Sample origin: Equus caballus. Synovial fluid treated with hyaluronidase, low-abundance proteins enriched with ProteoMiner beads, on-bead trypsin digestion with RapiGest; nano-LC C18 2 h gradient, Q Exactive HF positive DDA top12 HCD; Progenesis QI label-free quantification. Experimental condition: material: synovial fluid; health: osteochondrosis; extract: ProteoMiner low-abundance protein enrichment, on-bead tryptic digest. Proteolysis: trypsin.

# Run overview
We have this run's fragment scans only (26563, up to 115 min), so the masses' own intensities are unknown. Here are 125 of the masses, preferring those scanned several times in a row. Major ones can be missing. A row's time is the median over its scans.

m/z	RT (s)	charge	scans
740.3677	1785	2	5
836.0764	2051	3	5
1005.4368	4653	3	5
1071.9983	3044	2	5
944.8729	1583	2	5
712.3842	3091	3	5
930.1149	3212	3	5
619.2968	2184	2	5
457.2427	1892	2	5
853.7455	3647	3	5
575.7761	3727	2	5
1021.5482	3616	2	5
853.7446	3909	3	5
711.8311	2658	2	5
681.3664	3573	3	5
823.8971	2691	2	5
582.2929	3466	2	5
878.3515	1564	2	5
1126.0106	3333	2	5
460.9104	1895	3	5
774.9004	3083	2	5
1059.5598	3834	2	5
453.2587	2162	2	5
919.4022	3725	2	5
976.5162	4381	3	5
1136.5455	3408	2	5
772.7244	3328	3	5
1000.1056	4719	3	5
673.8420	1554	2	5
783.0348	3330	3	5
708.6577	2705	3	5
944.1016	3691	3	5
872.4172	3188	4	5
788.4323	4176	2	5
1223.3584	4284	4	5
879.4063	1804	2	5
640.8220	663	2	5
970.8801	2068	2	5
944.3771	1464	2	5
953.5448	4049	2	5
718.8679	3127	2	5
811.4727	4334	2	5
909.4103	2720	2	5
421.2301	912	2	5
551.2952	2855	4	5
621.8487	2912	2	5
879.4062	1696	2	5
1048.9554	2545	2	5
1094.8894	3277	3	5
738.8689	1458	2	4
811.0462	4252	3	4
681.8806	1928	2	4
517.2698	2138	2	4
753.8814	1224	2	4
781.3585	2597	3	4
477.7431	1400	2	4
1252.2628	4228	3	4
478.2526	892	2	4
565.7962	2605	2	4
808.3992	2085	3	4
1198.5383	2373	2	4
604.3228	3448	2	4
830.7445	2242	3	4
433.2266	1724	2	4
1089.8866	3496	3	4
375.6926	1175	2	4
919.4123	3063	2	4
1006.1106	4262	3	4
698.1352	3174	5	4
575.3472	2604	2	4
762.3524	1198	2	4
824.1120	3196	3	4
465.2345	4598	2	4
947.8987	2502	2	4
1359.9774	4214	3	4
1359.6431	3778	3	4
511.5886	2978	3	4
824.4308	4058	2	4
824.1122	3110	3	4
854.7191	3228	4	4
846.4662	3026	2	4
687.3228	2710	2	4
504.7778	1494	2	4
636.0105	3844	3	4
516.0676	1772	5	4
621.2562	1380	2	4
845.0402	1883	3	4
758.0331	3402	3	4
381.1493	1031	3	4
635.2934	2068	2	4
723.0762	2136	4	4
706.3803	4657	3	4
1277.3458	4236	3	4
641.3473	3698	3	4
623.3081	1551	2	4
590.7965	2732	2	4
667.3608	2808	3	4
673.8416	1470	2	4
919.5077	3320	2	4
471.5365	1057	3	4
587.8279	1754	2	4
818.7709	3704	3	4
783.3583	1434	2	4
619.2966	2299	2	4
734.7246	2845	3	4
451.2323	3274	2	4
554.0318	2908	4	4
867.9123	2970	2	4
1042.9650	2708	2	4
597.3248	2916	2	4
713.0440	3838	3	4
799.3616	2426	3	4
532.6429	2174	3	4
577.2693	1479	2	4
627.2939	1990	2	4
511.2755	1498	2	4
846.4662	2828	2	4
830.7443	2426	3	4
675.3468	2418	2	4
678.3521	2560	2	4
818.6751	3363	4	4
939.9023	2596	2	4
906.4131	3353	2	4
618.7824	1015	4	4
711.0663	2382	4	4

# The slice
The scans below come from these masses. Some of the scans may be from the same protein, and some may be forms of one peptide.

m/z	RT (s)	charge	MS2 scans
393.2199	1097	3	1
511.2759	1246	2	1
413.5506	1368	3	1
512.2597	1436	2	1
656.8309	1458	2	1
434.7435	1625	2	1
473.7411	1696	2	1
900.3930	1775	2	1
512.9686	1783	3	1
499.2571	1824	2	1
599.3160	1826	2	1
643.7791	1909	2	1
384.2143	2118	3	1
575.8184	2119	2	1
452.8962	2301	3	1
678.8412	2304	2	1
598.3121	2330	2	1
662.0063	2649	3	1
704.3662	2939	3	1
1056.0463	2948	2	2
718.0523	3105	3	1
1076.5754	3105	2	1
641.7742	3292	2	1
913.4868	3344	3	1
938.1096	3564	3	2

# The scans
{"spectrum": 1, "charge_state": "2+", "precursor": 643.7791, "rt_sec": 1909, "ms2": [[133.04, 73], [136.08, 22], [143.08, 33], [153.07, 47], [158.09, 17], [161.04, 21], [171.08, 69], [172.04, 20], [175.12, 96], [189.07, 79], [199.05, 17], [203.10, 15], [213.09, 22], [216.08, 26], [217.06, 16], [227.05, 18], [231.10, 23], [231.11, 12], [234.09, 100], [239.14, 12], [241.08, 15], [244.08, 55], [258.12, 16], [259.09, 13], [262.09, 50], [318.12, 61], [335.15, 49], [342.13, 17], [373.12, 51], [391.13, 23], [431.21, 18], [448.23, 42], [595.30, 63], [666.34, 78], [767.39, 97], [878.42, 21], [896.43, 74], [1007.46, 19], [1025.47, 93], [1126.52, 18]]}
Assigned peaks:
- 175.12: y1+
- 335.15: y2+
- 448.23: y3+
- 595.30: y4+
- 666.34: y5+
- 767.39: y6+
- 896.43: y7+
- 1025.47: y8+
- 1126.52: y9+
- 262.09: b2+
- 391.13: b3+
- 158.09: y1-NH3+
- 318.12: y2-NH3+
- 431.21: y3-NH3+
- 878.42: y7-H2O+
- 1007.46: y8-H2O+
- 244.08: b2-H2O+
- 373.12: b3-H2O+
- 133.04: a1+
- 234.09: a2+
- 203.10: TE-CO internal
- 213.09: TE-H2O internal
- 231.10: TE internal
- 241.08: EE-H2O internal
- 259.09: EE internal
Top candidate: C(cam)TEETAFIC(cam)R
Estimated confidence: near certain, 99%
Lower-ranked matches: none
Source protein: Plasminogen (PLG, A0A9L0SQ87)

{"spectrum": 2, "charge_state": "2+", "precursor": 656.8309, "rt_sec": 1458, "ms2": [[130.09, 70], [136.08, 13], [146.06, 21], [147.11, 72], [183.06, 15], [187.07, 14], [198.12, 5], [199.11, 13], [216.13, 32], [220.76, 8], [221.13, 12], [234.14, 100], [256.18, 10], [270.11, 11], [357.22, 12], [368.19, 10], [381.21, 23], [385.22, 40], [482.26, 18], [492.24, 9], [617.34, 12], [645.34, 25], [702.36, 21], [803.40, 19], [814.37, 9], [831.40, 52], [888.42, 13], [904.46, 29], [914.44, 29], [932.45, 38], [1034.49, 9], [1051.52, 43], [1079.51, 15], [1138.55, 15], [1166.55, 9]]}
Assigned peaks:
- 147.11: y1+
- 234.14: y2+
- 381.21: y3+
- 482.26: y4+
- 256.18: b2+
- 385.22: b3+
- 645.34: b5+
- 702.36: b6+
- 831.40: b7+
- 932.45: b8+
- 1079.51: b9+
- 1166.55: b10+
- 130.09: y1-NH3+
- 216.13: y2-H2O+
- 1138.55: y10-H2O+
- 368.19: b3-NH3+
- 814.37: b7-NH3+
- 914.44: b8-H2O+
- 357.22: a3+
- 617.34: a5+
- 803.40: a7+
- 904.46: a8+
- 1051.52: a9+
- 187.07: GE internal
- 136.08: immonium Y
Top candidate: RVEPYGETFSK
Estimated confidence: near certain, 99%
Lower-ranked matches: none
Source protein: Apolipoprotein A-IV (APOA4, A0A5F5PEE6)

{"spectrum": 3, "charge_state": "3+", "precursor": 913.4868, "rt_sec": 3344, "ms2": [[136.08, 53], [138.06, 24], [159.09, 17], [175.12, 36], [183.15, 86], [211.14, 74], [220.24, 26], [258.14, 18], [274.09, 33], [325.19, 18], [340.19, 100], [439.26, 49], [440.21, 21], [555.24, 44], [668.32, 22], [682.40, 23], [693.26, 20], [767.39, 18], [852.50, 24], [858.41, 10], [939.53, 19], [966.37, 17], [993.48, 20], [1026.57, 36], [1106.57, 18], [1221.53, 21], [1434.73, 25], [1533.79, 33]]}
Assigned peaks:
- 175.12: y1+
- 682.40: y6+
- 852.50: y8+
- 939.53: y9+
- 1026.57: y10+
- 1434.73: y14+
- 1533.79: y15+
- 767.39: y15++
- 211.14: b2+
- 340.19: b3+
- 439.26: b4+
- 993.48: b9+
- 1106.57: b10+
- 183.15: a2+
- 258.14: SGL internal
- 325.19: PLN internal
- 440.21: PLND internal
- 555.24: PLNDD internal
- 668.32: PLNDDL internal
- 136.08: immonium Y
Top candidate: PLEVPLNDDLVVSTGYSSGLATVHVR
Estimated confidence: very likely, 90%
Lower-ranked matches: none
Source protein: Complement C5 (C5, A0A9L0RMF3)

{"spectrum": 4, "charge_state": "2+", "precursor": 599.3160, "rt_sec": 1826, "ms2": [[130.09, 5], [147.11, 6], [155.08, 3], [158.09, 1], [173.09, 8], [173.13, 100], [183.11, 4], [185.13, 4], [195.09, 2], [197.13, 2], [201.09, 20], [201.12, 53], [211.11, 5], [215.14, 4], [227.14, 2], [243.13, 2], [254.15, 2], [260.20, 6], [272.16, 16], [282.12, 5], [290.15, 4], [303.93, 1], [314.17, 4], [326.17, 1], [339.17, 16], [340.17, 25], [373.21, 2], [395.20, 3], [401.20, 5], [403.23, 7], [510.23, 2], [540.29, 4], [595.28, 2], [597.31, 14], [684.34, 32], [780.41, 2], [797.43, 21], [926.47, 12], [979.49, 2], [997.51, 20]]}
Assigned peaks:
- 290.15: y2+
- 403.23: y3+
- 540.29: y4+
- 597.31: y5+
- 684.34: y6+
- 797.43: y7+
- 926.47: y8+
- 997.51: y9+
- 201.12: b2+
- 272.16: b3+
- 401.20: b4+
- 158.09: y1-NH3+
- 979.49: y9-H2O+
- 183.11: b2-H2O+
- 254.15: b3-H2O+
- 173.13: a2+
- 373.21: a4+
- 173.09: AE-CO internal
- 185.13: LA internal
- 195.09: GH internal
- 201.09: AE internal
- 215.14: EL-CO internal
- 243.13: EL internal
- 282.12: SGH internal
- 314.17: LAE internal
- 395.20: LSGH internal
Top candidate: SLAELSGHLDR
Estimated confidence: near certain, 99%
Lower-ranked matches: none
Source protein: Apolipoprotein A-IV (APOA4, A0A5F5PEE6)

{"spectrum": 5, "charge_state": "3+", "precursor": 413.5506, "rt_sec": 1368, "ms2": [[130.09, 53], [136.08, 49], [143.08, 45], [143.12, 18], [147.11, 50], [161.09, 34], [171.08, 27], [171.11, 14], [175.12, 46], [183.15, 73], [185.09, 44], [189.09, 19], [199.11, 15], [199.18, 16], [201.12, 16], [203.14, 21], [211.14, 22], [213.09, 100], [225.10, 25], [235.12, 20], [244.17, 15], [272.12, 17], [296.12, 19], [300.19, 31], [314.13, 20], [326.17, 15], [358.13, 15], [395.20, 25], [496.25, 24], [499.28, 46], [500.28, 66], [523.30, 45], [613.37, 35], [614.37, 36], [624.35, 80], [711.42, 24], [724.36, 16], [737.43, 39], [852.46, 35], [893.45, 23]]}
Assigned peaks: none made
Top candidate: no peptide assigned

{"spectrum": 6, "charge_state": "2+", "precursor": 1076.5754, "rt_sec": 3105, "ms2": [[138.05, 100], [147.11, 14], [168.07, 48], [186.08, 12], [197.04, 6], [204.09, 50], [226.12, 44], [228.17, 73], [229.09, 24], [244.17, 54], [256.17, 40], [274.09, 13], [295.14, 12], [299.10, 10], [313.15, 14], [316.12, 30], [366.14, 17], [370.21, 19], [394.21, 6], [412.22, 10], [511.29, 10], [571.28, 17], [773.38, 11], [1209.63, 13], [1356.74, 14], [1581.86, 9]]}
Assigned peaks:
- 147.11: y1+
- 244.17: y2+
- 1356.74: y12+
- 1581.86: y14+
- 256.17: b2+
- 370.21: b3+
- 571.28: b5+
- 228.17: a2+
- 295.14: SPQ-H2O internal
- 313.15: SPQ internal
- 316.12: NNS internal
- 412.22: PQSV internal
- 511.29: PQSVV internal
Top candidate: (cam)-VVNNSPQPQSVVFDVQIPK
Estimated confidence: long shot, 35%
Lower-ranked matches: none
Source protein: Inter-alpha-trypsin inhibitor heavy chain 2 (ITIH2, F7DAF6), if the peptide is right

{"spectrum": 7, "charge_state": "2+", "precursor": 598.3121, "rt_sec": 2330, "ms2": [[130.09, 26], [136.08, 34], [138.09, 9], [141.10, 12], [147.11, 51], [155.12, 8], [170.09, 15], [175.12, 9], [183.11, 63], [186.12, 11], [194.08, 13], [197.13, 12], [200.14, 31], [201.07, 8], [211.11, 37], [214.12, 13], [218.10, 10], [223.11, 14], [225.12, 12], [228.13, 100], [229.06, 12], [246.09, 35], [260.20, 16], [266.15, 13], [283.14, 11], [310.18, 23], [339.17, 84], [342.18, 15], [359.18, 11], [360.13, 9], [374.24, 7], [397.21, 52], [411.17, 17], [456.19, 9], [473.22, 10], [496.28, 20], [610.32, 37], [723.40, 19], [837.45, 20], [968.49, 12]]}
Assigned peaks:
- 147.11: y1+
- 310.18: y2+
- 397.21: y3+
- 496.28: y4+
- 610.32: y5+
- 723.40: y6+
- 837.45: y7+
- 968.49: y8+
- 228.13: b2+
- 359.18: b3+
- 473.22: b4+
- 130.09: y1-NH3+
- 211.11: b2-NH3+
- 456.19: b4-NH3+
- 200.14: a2+
- 186.12: NV-CO internal
- 214.12: NV internal
- 218.10: NM-CO internal
- 246.09: NM internal
- 342.18: NIN internal
- 360.13: NMN internal
- 136.08: immonium Y
Top candidate: LNMNINVSYK
Estimated confidence: near certain, 99%
Lower-ranked matches: none
Source protein: Complement C5 (C5, A0A9L0RMF3)

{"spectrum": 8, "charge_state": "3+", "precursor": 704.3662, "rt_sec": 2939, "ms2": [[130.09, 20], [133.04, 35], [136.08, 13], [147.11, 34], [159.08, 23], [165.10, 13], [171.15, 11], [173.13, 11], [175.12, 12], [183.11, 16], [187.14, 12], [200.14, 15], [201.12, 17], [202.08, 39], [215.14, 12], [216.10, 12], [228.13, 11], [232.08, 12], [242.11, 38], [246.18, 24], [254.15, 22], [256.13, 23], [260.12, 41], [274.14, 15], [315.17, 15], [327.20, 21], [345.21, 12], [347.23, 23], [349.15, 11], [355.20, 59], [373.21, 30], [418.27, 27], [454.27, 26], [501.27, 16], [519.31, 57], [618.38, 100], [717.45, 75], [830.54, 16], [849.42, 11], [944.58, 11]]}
Assigned peaks:
- 147.11: y1+
- 246.18: y2+
- 347.23: y3+
- 418.27: y4+
- 519.31: y5+
- 618.38: y6+
- 717.45: y7+
- 830.54: y8+
- 944.58: y9+
- 159.08: b2+
- 260.12: b3+
- 373.21: b4+
- 501.27: b5+
- 849.42: b8+
- 130.09: y1-NH3+
- 201.12: y4-NH3++
- 242.11: b3-H2O+
- 355.20: b4-H2O+
- 345.21: a4+
- 187.14: TL-CO internal
- 200.14: NL-CO internal
- 202.08: SN internal
- 215.14: TL internal
- 216.10: QS internal
- 228.13: NL internal
- 232.08: C(cam)A internal
- 256.13: TAT-H2O internal
- 274.14: TAT internal
- 315.17: SNL internal
- 327.20: NLV internal
- 349.15: SNF internal
- 133.04: immonium C(cam)
Top candidate: TGTLQSNFC(cam)ASNLVVTATVK
Estimated confidence: near certain, 99%
Lower-ranked matches: none
Source protein: Procollagen C-endopeptidase enhancer (PCOLCE, F6WZ69)

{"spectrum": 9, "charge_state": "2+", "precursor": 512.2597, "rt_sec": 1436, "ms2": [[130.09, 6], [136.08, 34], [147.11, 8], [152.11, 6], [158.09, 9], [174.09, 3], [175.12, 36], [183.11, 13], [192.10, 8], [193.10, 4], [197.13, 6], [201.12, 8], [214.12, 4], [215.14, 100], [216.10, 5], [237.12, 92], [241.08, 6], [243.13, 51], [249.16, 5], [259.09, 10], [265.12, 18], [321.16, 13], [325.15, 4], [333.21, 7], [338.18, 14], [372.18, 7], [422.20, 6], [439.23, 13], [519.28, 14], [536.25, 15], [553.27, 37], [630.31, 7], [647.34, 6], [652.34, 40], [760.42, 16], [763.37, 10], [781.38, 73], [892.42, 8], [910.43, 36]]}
Assigned peaks:
- 175.12: y1+
- 338.18: y2+
- 439.23: y3+
- 553.27: y4+
- 652.34: y5+
- 781.38: y6+
- 910.43: y7+
- 243.13: b2+
- 372.18: b3+
- 158.09: y1-NH3+
- 321.16: y2-NH3+
- 422.20: y3-NH3+
- 536.25: y4-NH3+
- 763.37: y6-H2O+
- 892.42: y7-H2O+
- 215.14: a2+
- 214.12: VN internal
- 216.10: NT internal
- 241.08: EE-H2O internal
- 259.09: EE internal
- 136.08: immonium Y
Top candidate: LEEVNTYR
Estimated confidence: near certain, 99%
Lower-ranked matches: none
Source protein: Apolipoprotein A-IV (APOA4, A0A5F5PEE6)
Probably mixed in: TYLQGESVK [z=2] - y1+ 147.11, b2+ 265.12, y3+ 333.21, y5+ 519.28, y6+ 647.34, y7+ 760.42

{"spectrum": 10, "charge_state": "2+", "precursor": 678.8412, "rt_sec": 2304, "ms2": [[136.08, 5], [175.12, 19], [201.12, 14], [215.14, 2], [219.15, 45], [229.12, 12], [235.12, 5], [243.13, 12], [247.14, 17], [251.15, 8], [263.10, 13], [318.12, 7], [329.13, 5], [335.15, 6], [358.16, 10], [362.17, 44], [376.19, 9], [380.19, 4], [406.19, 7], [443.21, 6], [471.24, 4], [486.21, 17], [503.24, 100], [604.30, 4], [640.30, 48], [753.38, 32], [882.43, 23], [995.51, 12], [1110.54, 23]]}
Assigned peaks:
- 175.12: y1+
- 335.15: y2+
- 406.19: y3+
- 503.24: y4+
- 640.30: y5+
- 753.38: y6+
- 882.43: y7+
- 995.51: y8+
- 1110.54: y9+
- 247.14: b2+
- 362.17: b3+
- 604.30: b5+
- 318.12: y2-NH3+
- 486.21: y4-NH3+
- 219.15: a2+
- 201.12: DL-CO internal
- 215.14: LE-CO internal
- 229.12: DL internal
- 235.12: HP internal
- 243.13: LE internal
- 251.15: LH internal
- 263.10: FD internal
- 329.13: PAC(cam) internal
- 358.16: DLE internal
- 376.19: FDL internal
- 380.19: ELH internal
- 471.24: DLEL internal
Top candidate: VFDLELHPAC(cam)R
Estimated confidence: near certain, 99%
Lower-ranked matches: none
Source protein: Procollagen C-endopeptidase enhancer (PCOLCE, F6WZ69)

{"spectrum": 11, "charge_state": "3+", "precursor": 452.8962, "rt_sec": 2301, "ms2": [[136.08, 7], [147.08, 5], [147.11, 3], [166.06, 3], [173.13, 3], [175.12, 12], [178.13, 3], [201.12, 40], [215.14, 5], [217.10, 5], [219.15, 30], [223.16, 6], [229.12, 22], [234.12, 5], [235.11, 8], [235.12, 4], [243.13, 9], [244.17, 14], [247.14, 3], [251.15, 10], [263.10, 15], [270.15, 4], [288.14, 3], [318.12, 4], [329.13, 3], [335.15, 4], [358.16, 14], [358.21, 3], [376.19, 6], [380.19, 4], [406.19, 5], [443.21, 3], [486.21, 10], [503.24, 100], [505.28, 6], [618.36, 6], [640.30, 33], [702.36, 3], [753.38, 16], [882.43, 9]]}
Same neutral mass as scan 10, in a different charge state and at about the same time. The peaks in common include scan 10's b2+, y1+, y2+, y3+, y4+, y5+, y6+ and y7+.
Assigned peaks:
- 175.12: y1+
- 335.15: y2+
- 406.19: y3+
- 503.24: y4+
- 640.30: y5+
- 753.38: y6+
- 882.43: y7+
- 247.14: b2+
- 318.12: y2-NH3+
- 486.21: y4-NH3+
- 219.15: a2+
- 201.12: DL-CO internal
- 215.14: LE-CO internal
- 223.16: LH-CO internal
- 229.12: DL internal
- 235.11: FD-CO internal
- 235.12: HP internal
- 243.13: LE internal
- 251.15: LH internal
- 263.10: FD internal
- 329.13: PAC(cam) internal
- 358.16: DLE internal
- 376.19: FDL internal
- 380.19: ELH internal
Top candidate: VFDLELHPAC(cam)R
Estimated confidence: near certain, 99%
Lower-ranked matches: none
Source protein: Procollagen C-endopeptidase enhancer (PCOLCE, F6WZ69)

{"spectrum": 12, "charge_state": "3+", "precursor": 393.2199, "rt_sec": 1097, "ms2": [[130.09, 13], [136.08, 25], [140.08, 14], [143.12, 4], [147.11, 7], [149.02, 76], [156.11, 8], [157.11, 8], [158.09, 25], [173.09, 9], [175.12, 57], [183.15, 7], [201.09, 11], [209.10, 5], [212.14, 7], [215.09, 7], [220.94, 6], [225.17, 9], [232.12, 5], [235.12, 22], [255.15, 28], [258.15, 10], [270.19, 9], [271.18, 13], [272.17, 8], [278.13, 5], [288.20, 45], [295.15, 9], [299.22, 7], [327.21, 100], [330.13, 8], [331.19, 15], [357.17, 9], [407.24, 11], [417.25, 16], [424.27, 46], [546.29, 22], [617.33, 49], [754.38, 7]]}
Assigned peaks:
- 175.12: y1+
- 288.20: y2+
- 417.25: y3+
- 546.29: y4+
- 617.33: y5+
- 754.38: y6+
- 270.19: b2+
- 327.21: b3+
- 424.27: b4+
- 157.11: y1-H2O+
- 158.09: y1-NH3+
- 271.18: y2-NH3+
- 407.24: b4-NH3+
- 299.22: a3+
- 173.09: AE-CO internal
- 201.09: AE internal
- 209.10: HA internal
- 235.12: PH internal
- 330.13: AEE internal
Top candidate: RLGPHAEELR
Estimated confidence: near certain, 99%
Lower-ranked matches: none
Source protein: Apolipoprotein A-IV (APOA4, A0A5F5PEE6)

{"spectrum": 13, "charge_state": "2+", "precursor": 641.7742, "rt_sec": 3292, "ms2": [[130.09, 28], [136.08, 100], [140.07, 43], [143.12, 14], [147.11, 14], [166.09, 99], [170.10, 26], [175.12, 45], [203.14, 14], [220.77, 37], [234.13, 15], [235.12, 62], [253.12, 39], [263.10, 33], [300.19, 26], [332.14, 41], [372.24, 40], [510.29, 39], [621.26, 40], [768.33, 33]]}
Assigned peaks: none made
Top candidate: none found

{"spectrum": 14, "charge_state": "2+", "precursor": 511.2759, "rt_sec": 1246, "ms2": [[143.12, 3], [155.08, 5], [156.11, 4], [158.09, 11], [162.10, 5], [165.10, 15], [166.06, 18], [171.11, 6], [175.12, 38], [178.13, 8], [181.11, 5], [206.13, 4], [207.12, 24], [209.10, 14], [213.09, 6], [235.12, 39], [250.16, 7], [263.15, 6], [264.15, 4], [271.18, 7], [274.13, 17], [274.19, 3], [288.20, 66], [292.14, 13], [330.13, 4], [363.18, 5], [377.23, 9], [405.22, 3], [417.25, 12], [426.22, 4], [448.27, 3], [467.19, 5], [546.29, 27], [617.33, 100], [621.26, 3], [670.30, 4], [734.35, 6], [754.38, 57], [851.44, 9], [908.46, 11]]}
Against scan 12, the neutral mass is about 156.10 Da lighter. The peaks in common include scan 12's y1+, y2+, y3+, y4+, y5+ and y6+. Moved by the same mass: scan 12's b3+ to 171.11 (b2+ here).
Assigned peaks:
- 175.12: y1+
- 288.20: y2+
- 417.25: y3+
- 546.29: y4+
- 617.33: y5+
- 754.38: y6+
- 851.44: y7+
- 426.22: y7++
- 908.46: y8+
- 171.11: b2+
- 405.22: b4+
- 734.35: b7+
- 158.09: y1-NH3+
- 271.18: y2-NH3+
- 250.16: b3-H2O+
- 143.12: a2+
- 377.23: a4+
- 155.08: GP internal
- 181.11: HA-CO internal
- 207.12: PH-CO internal
- 209.10: HA internal
- 235.12: PH internal
- 292.14: GPH internal
- 330.13: AEE internal
- 363.18: GPHA internal
- 467.19: HAEE internal
Top candidate: LGPHAEELR
Estimated confidence: near certain, 99%
Lower-ranked matches: none
Source protein: Apolipoprotein A-IV (APOA4, A0A5F5PEE6)

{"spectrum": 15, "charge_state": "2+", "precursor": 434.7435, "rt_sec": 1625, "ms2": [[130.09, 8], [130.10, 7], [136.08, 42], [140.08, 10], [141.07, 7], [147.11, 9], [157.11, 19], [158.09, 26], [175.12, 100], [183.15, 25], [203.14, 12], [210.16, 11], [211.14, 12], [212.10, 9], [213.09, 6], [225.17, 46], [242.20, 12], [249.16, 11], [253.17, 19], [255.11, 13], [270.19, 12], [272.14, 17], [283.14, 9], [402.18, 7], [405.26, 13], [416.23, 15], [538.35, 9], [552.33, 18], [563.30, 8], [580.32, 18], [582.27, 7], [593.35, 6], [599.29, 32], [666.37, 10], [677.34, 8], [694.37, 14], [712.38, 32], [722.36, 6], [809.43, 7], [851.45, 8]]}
Assigned peaks:
- 147.11: y1+
- 599.29: y5+
- 712.38: y6+
- 270.19: b2+
- 722.36: b6+
- 130.09: y1-NH3+
- 582.27: y5-NH3+
- 694.37: y6-H2O+
- 253.17: b2-NH3+
- 242.20: a2+
Top candidate: RIIEVSK with an aluminium ion in place of three protons (+23.958 Da) (unlocalised)
Estimated confidence: toss-up, 50%
Lower-ranked matches: none
Source protein: Low-density lipoprotein receptor-related protein 1B (LRP1B, A0A3Q2HLW4), if the peptide is right

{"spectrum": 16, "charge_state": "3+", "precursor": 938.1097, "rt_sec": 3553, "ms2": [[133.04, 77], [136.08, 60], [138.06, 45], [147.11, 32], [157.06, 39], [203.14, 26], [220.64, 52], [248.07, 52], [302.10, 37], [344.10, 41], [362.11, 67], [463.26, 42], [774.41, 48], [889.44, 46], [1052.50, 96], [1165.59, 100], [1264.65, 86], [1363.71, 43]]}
Assigned peaks:
- 147.11: y1+
- 774.41: y6+
- 889.44: y7+
- 1052.50: y8+
- 1165.59: y9+
- 1264.65: y10+
- 1363.71: y11+
- 248.07: b2+
- 362.11: b3+
- 344.10: b3-H2O+
- 133.04: a1+
- 302.10: DGE internal
- 136.08: immonium Y
Top candidate: C(cam)SNC(cam)LETAVDGELVVLYDVNREEK
Estimated confidence: very likely, 90%
Lower-ranked matches: none
Source protein: Inter-alpha-trypsin inhibitor heavy chain 2 (ITIH2, F7DAF6)

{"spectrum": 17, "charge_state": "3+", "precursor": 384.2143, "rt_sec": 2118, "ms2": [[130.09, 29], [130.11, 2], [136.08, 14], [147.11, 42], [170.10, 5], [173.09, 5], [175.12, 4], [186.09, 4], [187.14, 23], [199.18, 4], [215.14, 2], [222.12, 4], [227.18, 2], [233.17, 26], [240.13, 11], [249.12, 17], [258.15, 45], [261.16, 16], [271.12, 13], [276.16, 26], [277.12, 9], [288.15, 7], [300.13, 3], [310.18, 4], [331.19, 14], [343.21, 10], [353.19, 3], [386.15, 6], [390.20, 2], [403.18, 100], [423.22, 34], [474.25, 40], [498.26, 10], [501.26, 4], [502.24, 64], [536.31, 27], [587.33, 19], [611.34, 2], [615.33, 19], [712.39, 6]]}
Assigned peaks:
- 147.11: y1+
- 276.16: y2+
- 423.22: y3+
- 536.31: y4+
- 288.15: b2+
- 403.18: b3+
- 502.24: b4+
- 615.33: b5+
- 130.09: y1-NH3+
- 258.15: y2-H2O+
- 271.12: b2-NH3+
- 386.15: b3-NH3+
- 474.25: a4+
- 587.33: a5+
- 199.18: IL-CO internal
- 227.18: IL internal
- 233.17: LF-CO internal
- 249.12: FE-CO internal
- 261.16: LF internal
- 277.12: FE internal
- 390.20: LFE internal
Top candidate: MRDVILFEK
Estimated confidence: near certain, 99%
Lower-ranked matches: none
Source protein: Plasminogen (PLG, A0A9L0SQ87)

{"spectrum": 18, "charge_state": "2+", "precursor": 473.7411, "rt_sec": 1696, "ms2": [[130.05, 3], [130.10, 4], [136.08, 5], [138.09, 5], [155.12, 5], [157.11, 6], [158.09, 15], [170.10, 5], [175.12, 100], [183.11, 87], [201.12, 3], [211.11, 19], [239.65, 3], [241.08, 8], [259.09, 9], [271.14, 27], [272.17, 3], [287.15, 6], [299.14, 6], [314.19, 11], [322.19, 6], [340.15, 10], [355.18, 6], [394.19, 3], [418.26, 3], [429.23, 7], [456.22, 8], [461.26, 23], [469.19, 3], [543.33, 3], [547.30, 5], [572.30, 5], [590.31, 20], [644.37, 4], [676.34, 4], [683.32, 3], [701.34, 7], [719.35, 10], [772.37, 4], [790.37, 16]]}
Assigned peaks:
- 175.12: y1+
- 211.11: b2+
- 340.15: b3+
- 469.19: b4+
- 772.37: b6+
- 157.11: y1-H2O+
- 158.09: y1-NH3+
- 314.19: y2-NH3+
- 461.26: y3-NH3+
- 590.31: y4-NH3+
- 719.35: y5-NH3+
- 183.11: a2+
- 241.08: EE-H2O internal
- 259.09: EE internal
Top candidate: (pyro)-QVEEFRR
Estimated confidence: very likely, 95%
Lower-ranked matches: none
Source protein: Apolipoprotein A-IV (APOA4, A0A5F5PEE6)

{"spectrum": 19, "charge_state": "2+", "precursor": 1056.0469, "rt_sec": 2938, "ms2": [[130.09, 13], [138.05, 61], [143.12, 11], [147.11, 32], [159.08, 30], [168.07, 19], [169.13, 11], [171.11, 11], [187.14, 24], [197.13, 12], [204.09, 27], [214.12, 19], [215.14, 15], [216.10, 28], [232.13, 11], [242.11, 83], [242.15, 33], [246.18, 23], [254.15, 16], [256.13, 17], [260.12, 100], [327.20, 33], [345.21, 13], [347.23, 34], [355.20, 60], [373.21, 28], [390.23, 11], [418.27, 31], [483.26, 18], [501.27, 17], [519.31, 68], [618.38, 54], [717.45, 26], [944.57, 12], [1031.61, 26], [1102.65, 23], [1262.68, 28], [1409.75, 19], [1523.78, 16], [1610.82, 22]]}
Same neutral mass as scan 8, at another charge and at about the same time. Shared peaks include that scan's y1+, y2+, y3+, y4+, y5+, y6+, y7+ and y9+.
Assigned peaks:
- 147.11: y1+
- 246.18: y2+
- 347.23: y3+
- 418.27: y4+
- 519.31: y5+
- 618.38: y6+
- 717.45: y7+
- 944.57: y9+
- 1031.61: y10+
- 1102.65: y11+
- 1262.68: y12+
- 1409.75: y13+
- 1523.78: y14+
- 1610.82: y15+
- 159.08: b2+
- 260.12: b3+
- 373.21: b4+
- 501.27: b5+
- 130.09: y1-NH3+
- 242.11: b3-H2O+
- 355.20: b4-H2O+
- 483.26: b5-H2O+
- 232.13: a3+
- 345.21: a4+
- 187.14: TL-CO internal
- 197.13: TL-H2O internal
- 215.14: TL internal
- 216.10: QS internal
- 242.15: LQ internal
- 327.20: NLV internal
Top candidate: TGTLQSNFC(cam)ASNLVVTATVK
Estimated confidence: near certain, 99%
Lower-ranked matches: none
Source protein: Procollagen C-endopeptidase enhancer (PCOLCE, F6WZ69)

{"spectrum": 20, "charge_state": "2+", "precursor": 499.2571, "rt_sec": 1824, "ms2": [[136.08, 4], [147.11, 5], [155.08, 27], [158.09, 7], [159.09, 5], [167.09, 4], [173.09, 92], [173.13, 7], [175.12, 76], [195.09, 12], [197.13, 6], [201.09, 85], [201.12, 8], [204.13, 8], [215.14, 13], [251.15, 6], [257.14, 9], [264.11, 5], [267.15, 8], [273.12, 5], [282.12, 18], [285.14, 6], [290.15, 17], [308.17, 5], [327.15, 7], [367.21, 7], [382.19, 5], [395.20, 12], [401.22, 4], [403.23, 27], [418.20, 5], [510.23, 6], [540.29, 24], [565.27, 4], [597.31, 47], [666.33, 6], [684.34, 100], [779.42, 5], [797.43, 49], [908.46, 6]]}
Compared with scan 4, the neutral mass is about 200.12 Da lighter. The peaks in common include that scan's y2+, y3+, y4+, y5+, y6+ and y7+. Moved by the same mass: that scan's b4+ to 201.09 (b2+ here).
Assigned peaks:
- 175.12: y1+
- 290.15: y2+
- 403.23: y3+
- 540.29: y4+
- 597.31: y5+
- 684.34: y6+
- 797.43: y7+
- 201.09: b2+
- 158.09: y1-NH3+
- 273.12: y2-NH3+
- 666.33: y6-H2O+
- 779.42: y7-H2O+
- 908.46: y8-H2O+
- 173.09: a2+
- 167.09: GH-CO internal
- 173.13: LS-CO internal
- 195.09: GH internal
- 201.12: LS internal
- 251.15: HL internal
- 264.11: SGH-H2O internal
- 282.12: SGH internal
- 308.17: GHL internal
- 395.20: LSGH internal
Top candidate: AELSGHLDR
Estimated confidence: near certain, 99%
Lower-ranked matches: none
Source protein: Apolipoprotein A-IV (APOA4, A0A5F5PEE6)

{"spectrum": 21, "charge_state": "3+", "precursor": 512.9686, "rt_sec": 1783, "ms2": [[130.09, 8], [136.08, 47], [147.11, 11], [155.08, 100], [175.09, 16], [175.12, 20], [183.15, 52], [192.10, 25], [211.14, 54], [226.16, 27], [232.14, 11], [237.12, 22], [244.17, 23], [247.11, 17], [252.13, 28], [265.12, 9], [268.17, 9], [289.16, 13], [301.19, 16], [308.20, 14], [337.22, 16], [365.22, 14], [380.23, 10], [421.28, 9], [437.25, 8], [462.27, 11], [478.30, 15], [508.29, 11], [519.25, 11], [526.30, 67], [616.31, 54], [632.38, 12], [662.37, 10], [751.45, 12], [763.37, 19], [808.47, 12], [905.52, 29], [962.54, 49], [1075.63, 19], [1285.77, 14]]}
Assigned peaks:
- 147.11: y1+
- 244.17: y2+
- 301.19: y3+
- 526.30: y6+
- 751.45: y8+
- 808.47: y9+
- 905.52: y10+
- 962.54: y11+
- 1075.63: y12+
- 1285.77: y14+
- 155.08: b2+
- 252.13: b3+
- 462.27: b5+
- 632.38: b7+
- 130.09: y1-NH3+
- 226.16: y2-H2O+
- 183.15: PL-CO internal
- 211.14: PL internal
- 268.17: LGP internal
- 308.20: PPL internal
- 365.22: GPPL internal
- 380.23: PGPK internal
- 421.28: PPLL internal
- 478.30: PPLLG internal
- 508.29: PKPGAG internal
Top candidate: PGPPLLGPGPKPGAGPK
Estimated confidence: near certain, 99%
Lower-ranked matches: none
Source protein: Procollagen C-endopeptidase enhancer (PCOLCE, F6WZ69)

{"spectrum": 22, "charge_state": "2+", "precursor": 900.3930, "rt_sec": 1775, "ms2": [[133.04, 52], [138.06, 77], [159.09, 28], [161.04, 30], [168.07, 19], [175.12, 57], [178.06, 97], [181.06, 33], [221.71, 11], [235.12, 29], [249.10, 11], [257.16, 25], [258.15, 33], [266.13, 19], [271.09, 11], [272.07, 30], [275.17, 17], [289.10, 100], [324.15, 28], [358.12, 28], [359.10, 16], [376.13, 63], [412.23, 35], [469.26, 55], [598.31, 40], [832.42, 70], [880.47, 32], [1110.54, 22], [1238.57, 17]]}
Assigned peaks:
- 275.17: y2+
- 412.23: y3+
- 598.31: y4+
- 832.42: y6+
- 1238.57: y10+
- 289.10: b2+
- 376.13: b3+
- 257.16: y2-H2O+
- 258.15: y2-NH3+
- 271.09: b2-H2O+
- 272.07: b2-NH3+
- 358.12: b3-H2O+
- 359.10: b3-NH3+
- 133.04: a1+
- 235.12: PH internal
- 266.13: HQ internal
- 324.15: HW internal
- 159.09: immonium W
Top candidate: C(cam)QSWSSMTPHWHQK
Estimated confidence: near certain, 99%
Lower-ranked matches: none
Source protein: Plasminogen (PLG, A0A9L0SQ87)

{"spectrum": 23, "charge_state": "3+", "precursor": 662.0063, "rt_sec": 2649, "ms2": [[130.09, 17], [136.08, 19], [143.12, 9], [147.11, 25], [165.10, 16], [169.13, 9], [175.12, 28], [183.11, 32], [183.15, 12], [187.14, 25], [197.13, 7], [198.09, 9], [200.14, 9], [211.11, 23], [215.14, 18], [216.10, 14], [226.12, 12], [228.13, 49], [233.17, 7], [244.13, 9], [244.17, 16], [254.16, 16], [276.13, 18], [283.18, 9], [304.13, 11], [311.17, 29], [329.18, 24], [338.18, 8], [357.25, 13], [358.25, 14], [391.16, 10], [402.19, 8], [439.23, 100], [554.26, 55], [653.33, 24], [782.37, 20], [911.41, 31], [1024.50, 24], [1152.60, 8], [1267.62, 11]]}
Relative to scan 9, this peptide measures about 960.49 Da heavier. Recurring here: scan 9's y1+, y2+ and y3+.
Assigned peaks:
- 175.12: y1+
- 338.18: y2+
- 439.23: y3+
- 554.26: y4+
- 653.33: y5+
- 782.37: y6+
- 911.41: y7+
- 1024.50: y8+
- 1152.60: y9+
- 1267.62: y10+
- 228.13: b2+
- 329.18: b3+
- 211.11: b2-NH3+
- 311.17: b3-H2O+
- 200.14: a2+
- 187.14: TL-CO internal
- 197.13: TL-H2O internal
- 198.09: NT-H2O internal
- 215.14: TL internal
- 216.10: NT internal
- 244.13: DK internal
- 276.13: FQ internal
- 391.16: FQD internal
- 136.08: immonium Y
Top candidate: LNTLFQDKLEEVN(deam)TYR
Estimated confidence: near certain, 99%
Lower-ranked matches: none
Source protein: Apolipoprotein A-IV (APOA4, A0A5F5PEE6)

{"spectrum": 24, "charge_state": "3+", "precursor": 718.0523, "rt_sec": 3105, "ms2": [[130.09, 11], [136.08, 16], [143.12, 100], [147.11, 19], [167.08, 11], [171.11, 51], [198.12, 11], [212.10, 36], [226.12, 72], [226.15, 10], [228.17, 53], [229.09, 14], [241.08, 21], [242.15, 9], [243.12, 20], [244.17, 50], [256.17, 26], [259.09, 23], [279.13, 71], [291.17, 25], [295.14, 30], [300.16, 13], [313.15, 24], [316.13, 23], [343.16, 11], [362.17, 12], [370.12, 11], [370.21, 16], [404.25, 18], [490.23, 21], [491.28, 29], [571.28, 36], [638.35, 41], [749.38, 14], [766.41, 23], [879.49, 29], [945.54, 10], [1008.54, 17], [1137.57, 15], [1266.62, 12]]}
Assigned peaks:
- 147.11: y1+
- 244.17: y2+
- 945.54: y8+
- 256.17: b2+
- 370.21: b3+
- 571.28: b5+
- 130.09: y1-NH3+
- 226.15: y2-H2O+
- 228.17: a2+
- 295.14: SPQ-H2O internal
- 313.15: SPQ internal
- 316.13: NNS internal
- 343.16: DVQ internal
- 362.17: VFD internal
- 490.23: FDVQ internal
Top candidate: (cam)-VVNNSPQPQSVVFDVQIPK
Estimated confidence: toss-up, 40%
Lower-ranked matches: none
Source protein: Inter-alpha-trypsin inhibitor heavy chain 2 (ITIH2, F7DAF6), if the peptide is right

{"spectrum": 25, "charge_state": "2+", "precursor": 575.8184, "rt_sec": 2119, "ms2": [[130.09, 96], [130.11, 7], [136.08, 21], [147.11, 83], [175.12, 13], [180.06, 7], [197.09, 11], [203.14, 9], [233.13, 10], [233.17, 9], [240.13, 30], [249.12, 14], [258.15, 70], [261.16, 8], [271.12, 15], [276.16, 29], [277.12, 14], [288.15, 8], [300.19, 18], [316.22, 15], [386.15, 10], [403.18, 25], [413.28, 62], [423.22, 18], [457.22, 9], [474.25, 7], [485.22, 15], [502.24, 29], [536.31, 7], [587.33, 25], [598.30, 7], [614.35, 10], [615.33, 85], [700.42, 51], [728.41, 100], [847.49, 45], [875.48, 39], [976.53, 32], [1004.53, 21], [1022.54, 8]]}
Same neutral mass as scan 17, in a different charge state and at about the same time. Recurring here: that scan's b2+, b3+, b4+, b5+, y1+, y2+, y3+ and y4+.
Assigned peaks:
- 147.11: y1+
- 276.16: y2+
- 423.22: y3+
- 536.31: y4+
- 288.15: b2+
- 403.18: b3+
- 502.24: b4+
- 615.33: b5+
- 728.41: b6+
- 875.48: b7+
- 1004.53: b8+
- 130.09: y1-NH3+
- 258.15: y2-H2O+
- 271.12: b2-NH3+
- 386.15: b3-NH3+
- 485.22: b4-NH3+
- 598.30: b5-NH3+
- 474.25: a4+
- 587.33: a5+
- 700.42: a6+
- 847.49: a7+
- 976.53: a8+
- 233.17: LF-CO internal
- 249.12: FE-CO internal
- 261.16: LF internal
- 277.12: FE internal
Top candidate: MRDVILFEK
Estimated confidence: near certain, 99%
Lower-ranked matches: none
Source protein: Plasminogen (PLG, A0A9L0SQ87)

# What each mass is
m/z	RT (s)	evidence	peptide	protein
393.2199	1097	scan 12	RLGPHAEELR	APOA4
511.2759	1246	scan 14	LGPHAEELR	APOA4
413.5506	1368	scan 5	unassigned	-
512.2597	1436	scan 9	LEEVNTYR	APOA4
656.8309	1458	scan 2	RVEPYGETFSK	APOA4
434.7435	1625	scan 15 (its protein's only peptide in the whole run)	RIIEVSK + an aluminium ion in place of three protons (+23.958 Da) (site open) (uncertain)	LRP1B, if the peptide is right (rests on one peptide)
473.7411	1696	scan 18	(pyro)-QVEEFRR	APOA4
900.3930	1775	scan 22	C(cam)QSWSSMTPHWHQK	PLG
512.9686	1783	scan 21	PGPPLLGPGPKPGAGPK	PCOLCE
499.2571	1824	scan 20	AELSGHLDR	APOA4
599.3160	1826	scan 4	SLAELSGHLDR	APOA4
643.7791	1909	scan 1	C(cam)TEETAFIC(cam)R	PLG
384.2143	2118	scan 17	MRDVILFEK	PLG
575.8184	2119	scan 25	MRDVILFEK	PLG
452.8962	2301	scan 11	VFDLELHPAC(cam)R	PCOLCE
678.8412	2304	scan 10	VFDLELHPAC(cam)R	PCOLCE
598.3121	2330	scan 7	LNMNINVSYK	Complement C5 (A0A9L0RMF3)
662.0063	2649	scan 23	LNTLFQDKLEEVN(deam)TYR	APOA4
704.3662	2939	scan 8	TGTLQSNFC(cam)ASNLVVTATVK	PCOLCE
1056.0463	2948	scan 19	TGTLQSNFC(cam)ASNLVVTATVK	PCOLCE
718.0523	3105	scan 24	(cam)-VVNNSPQPQSVVFDVQIPK (only a guess)	ITIH2, if the peptide is right
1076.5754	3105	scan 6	(cam)-VVNNSPQPQSVVFDVQIPK (only a guess)	ITIH2, if the peptide is right
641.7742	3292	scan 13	unassigned	-
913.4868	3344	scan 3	PLEVPLNDDLVVSTGYSSGLATVHVR	Complement C5 (A0A9L0RMF3)
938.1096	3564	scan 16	C(cam)SNC(cam)LETAVDGELVVLYDVNREEK	ITIH2

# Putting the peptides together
- Scans 1, 17, 22 and 25: 3 peptides of Plasminogen (PLG, A0A9L0SQ87). These scans cover residues 120-129, 155-163 and 465-478 of its 878 residues.
- Scans 2, 4, 9, 12, 14, 18, 20 and 23: 8 peptides of Apolipoprotein A-IV (APOA4, A0A5F5PEE6). These scans cover residues 58-73, 134-143 and 288-316 of its 381 residues.
- Scans 3 and 7: 2 peptides of Complement C5 (C5, A0A9L0RMF3). These scans cover residues 1309-1318 and 1337-1362 of its 1679 residues.
- Scans 8, 10, 11, 19 and 21: 3 peptides of Procollagen C-endopeptidase enhancer (PCOLCE, F6WZ69). These scans cover residues 117-127, 328-344 and 382-401 of its 495 residues.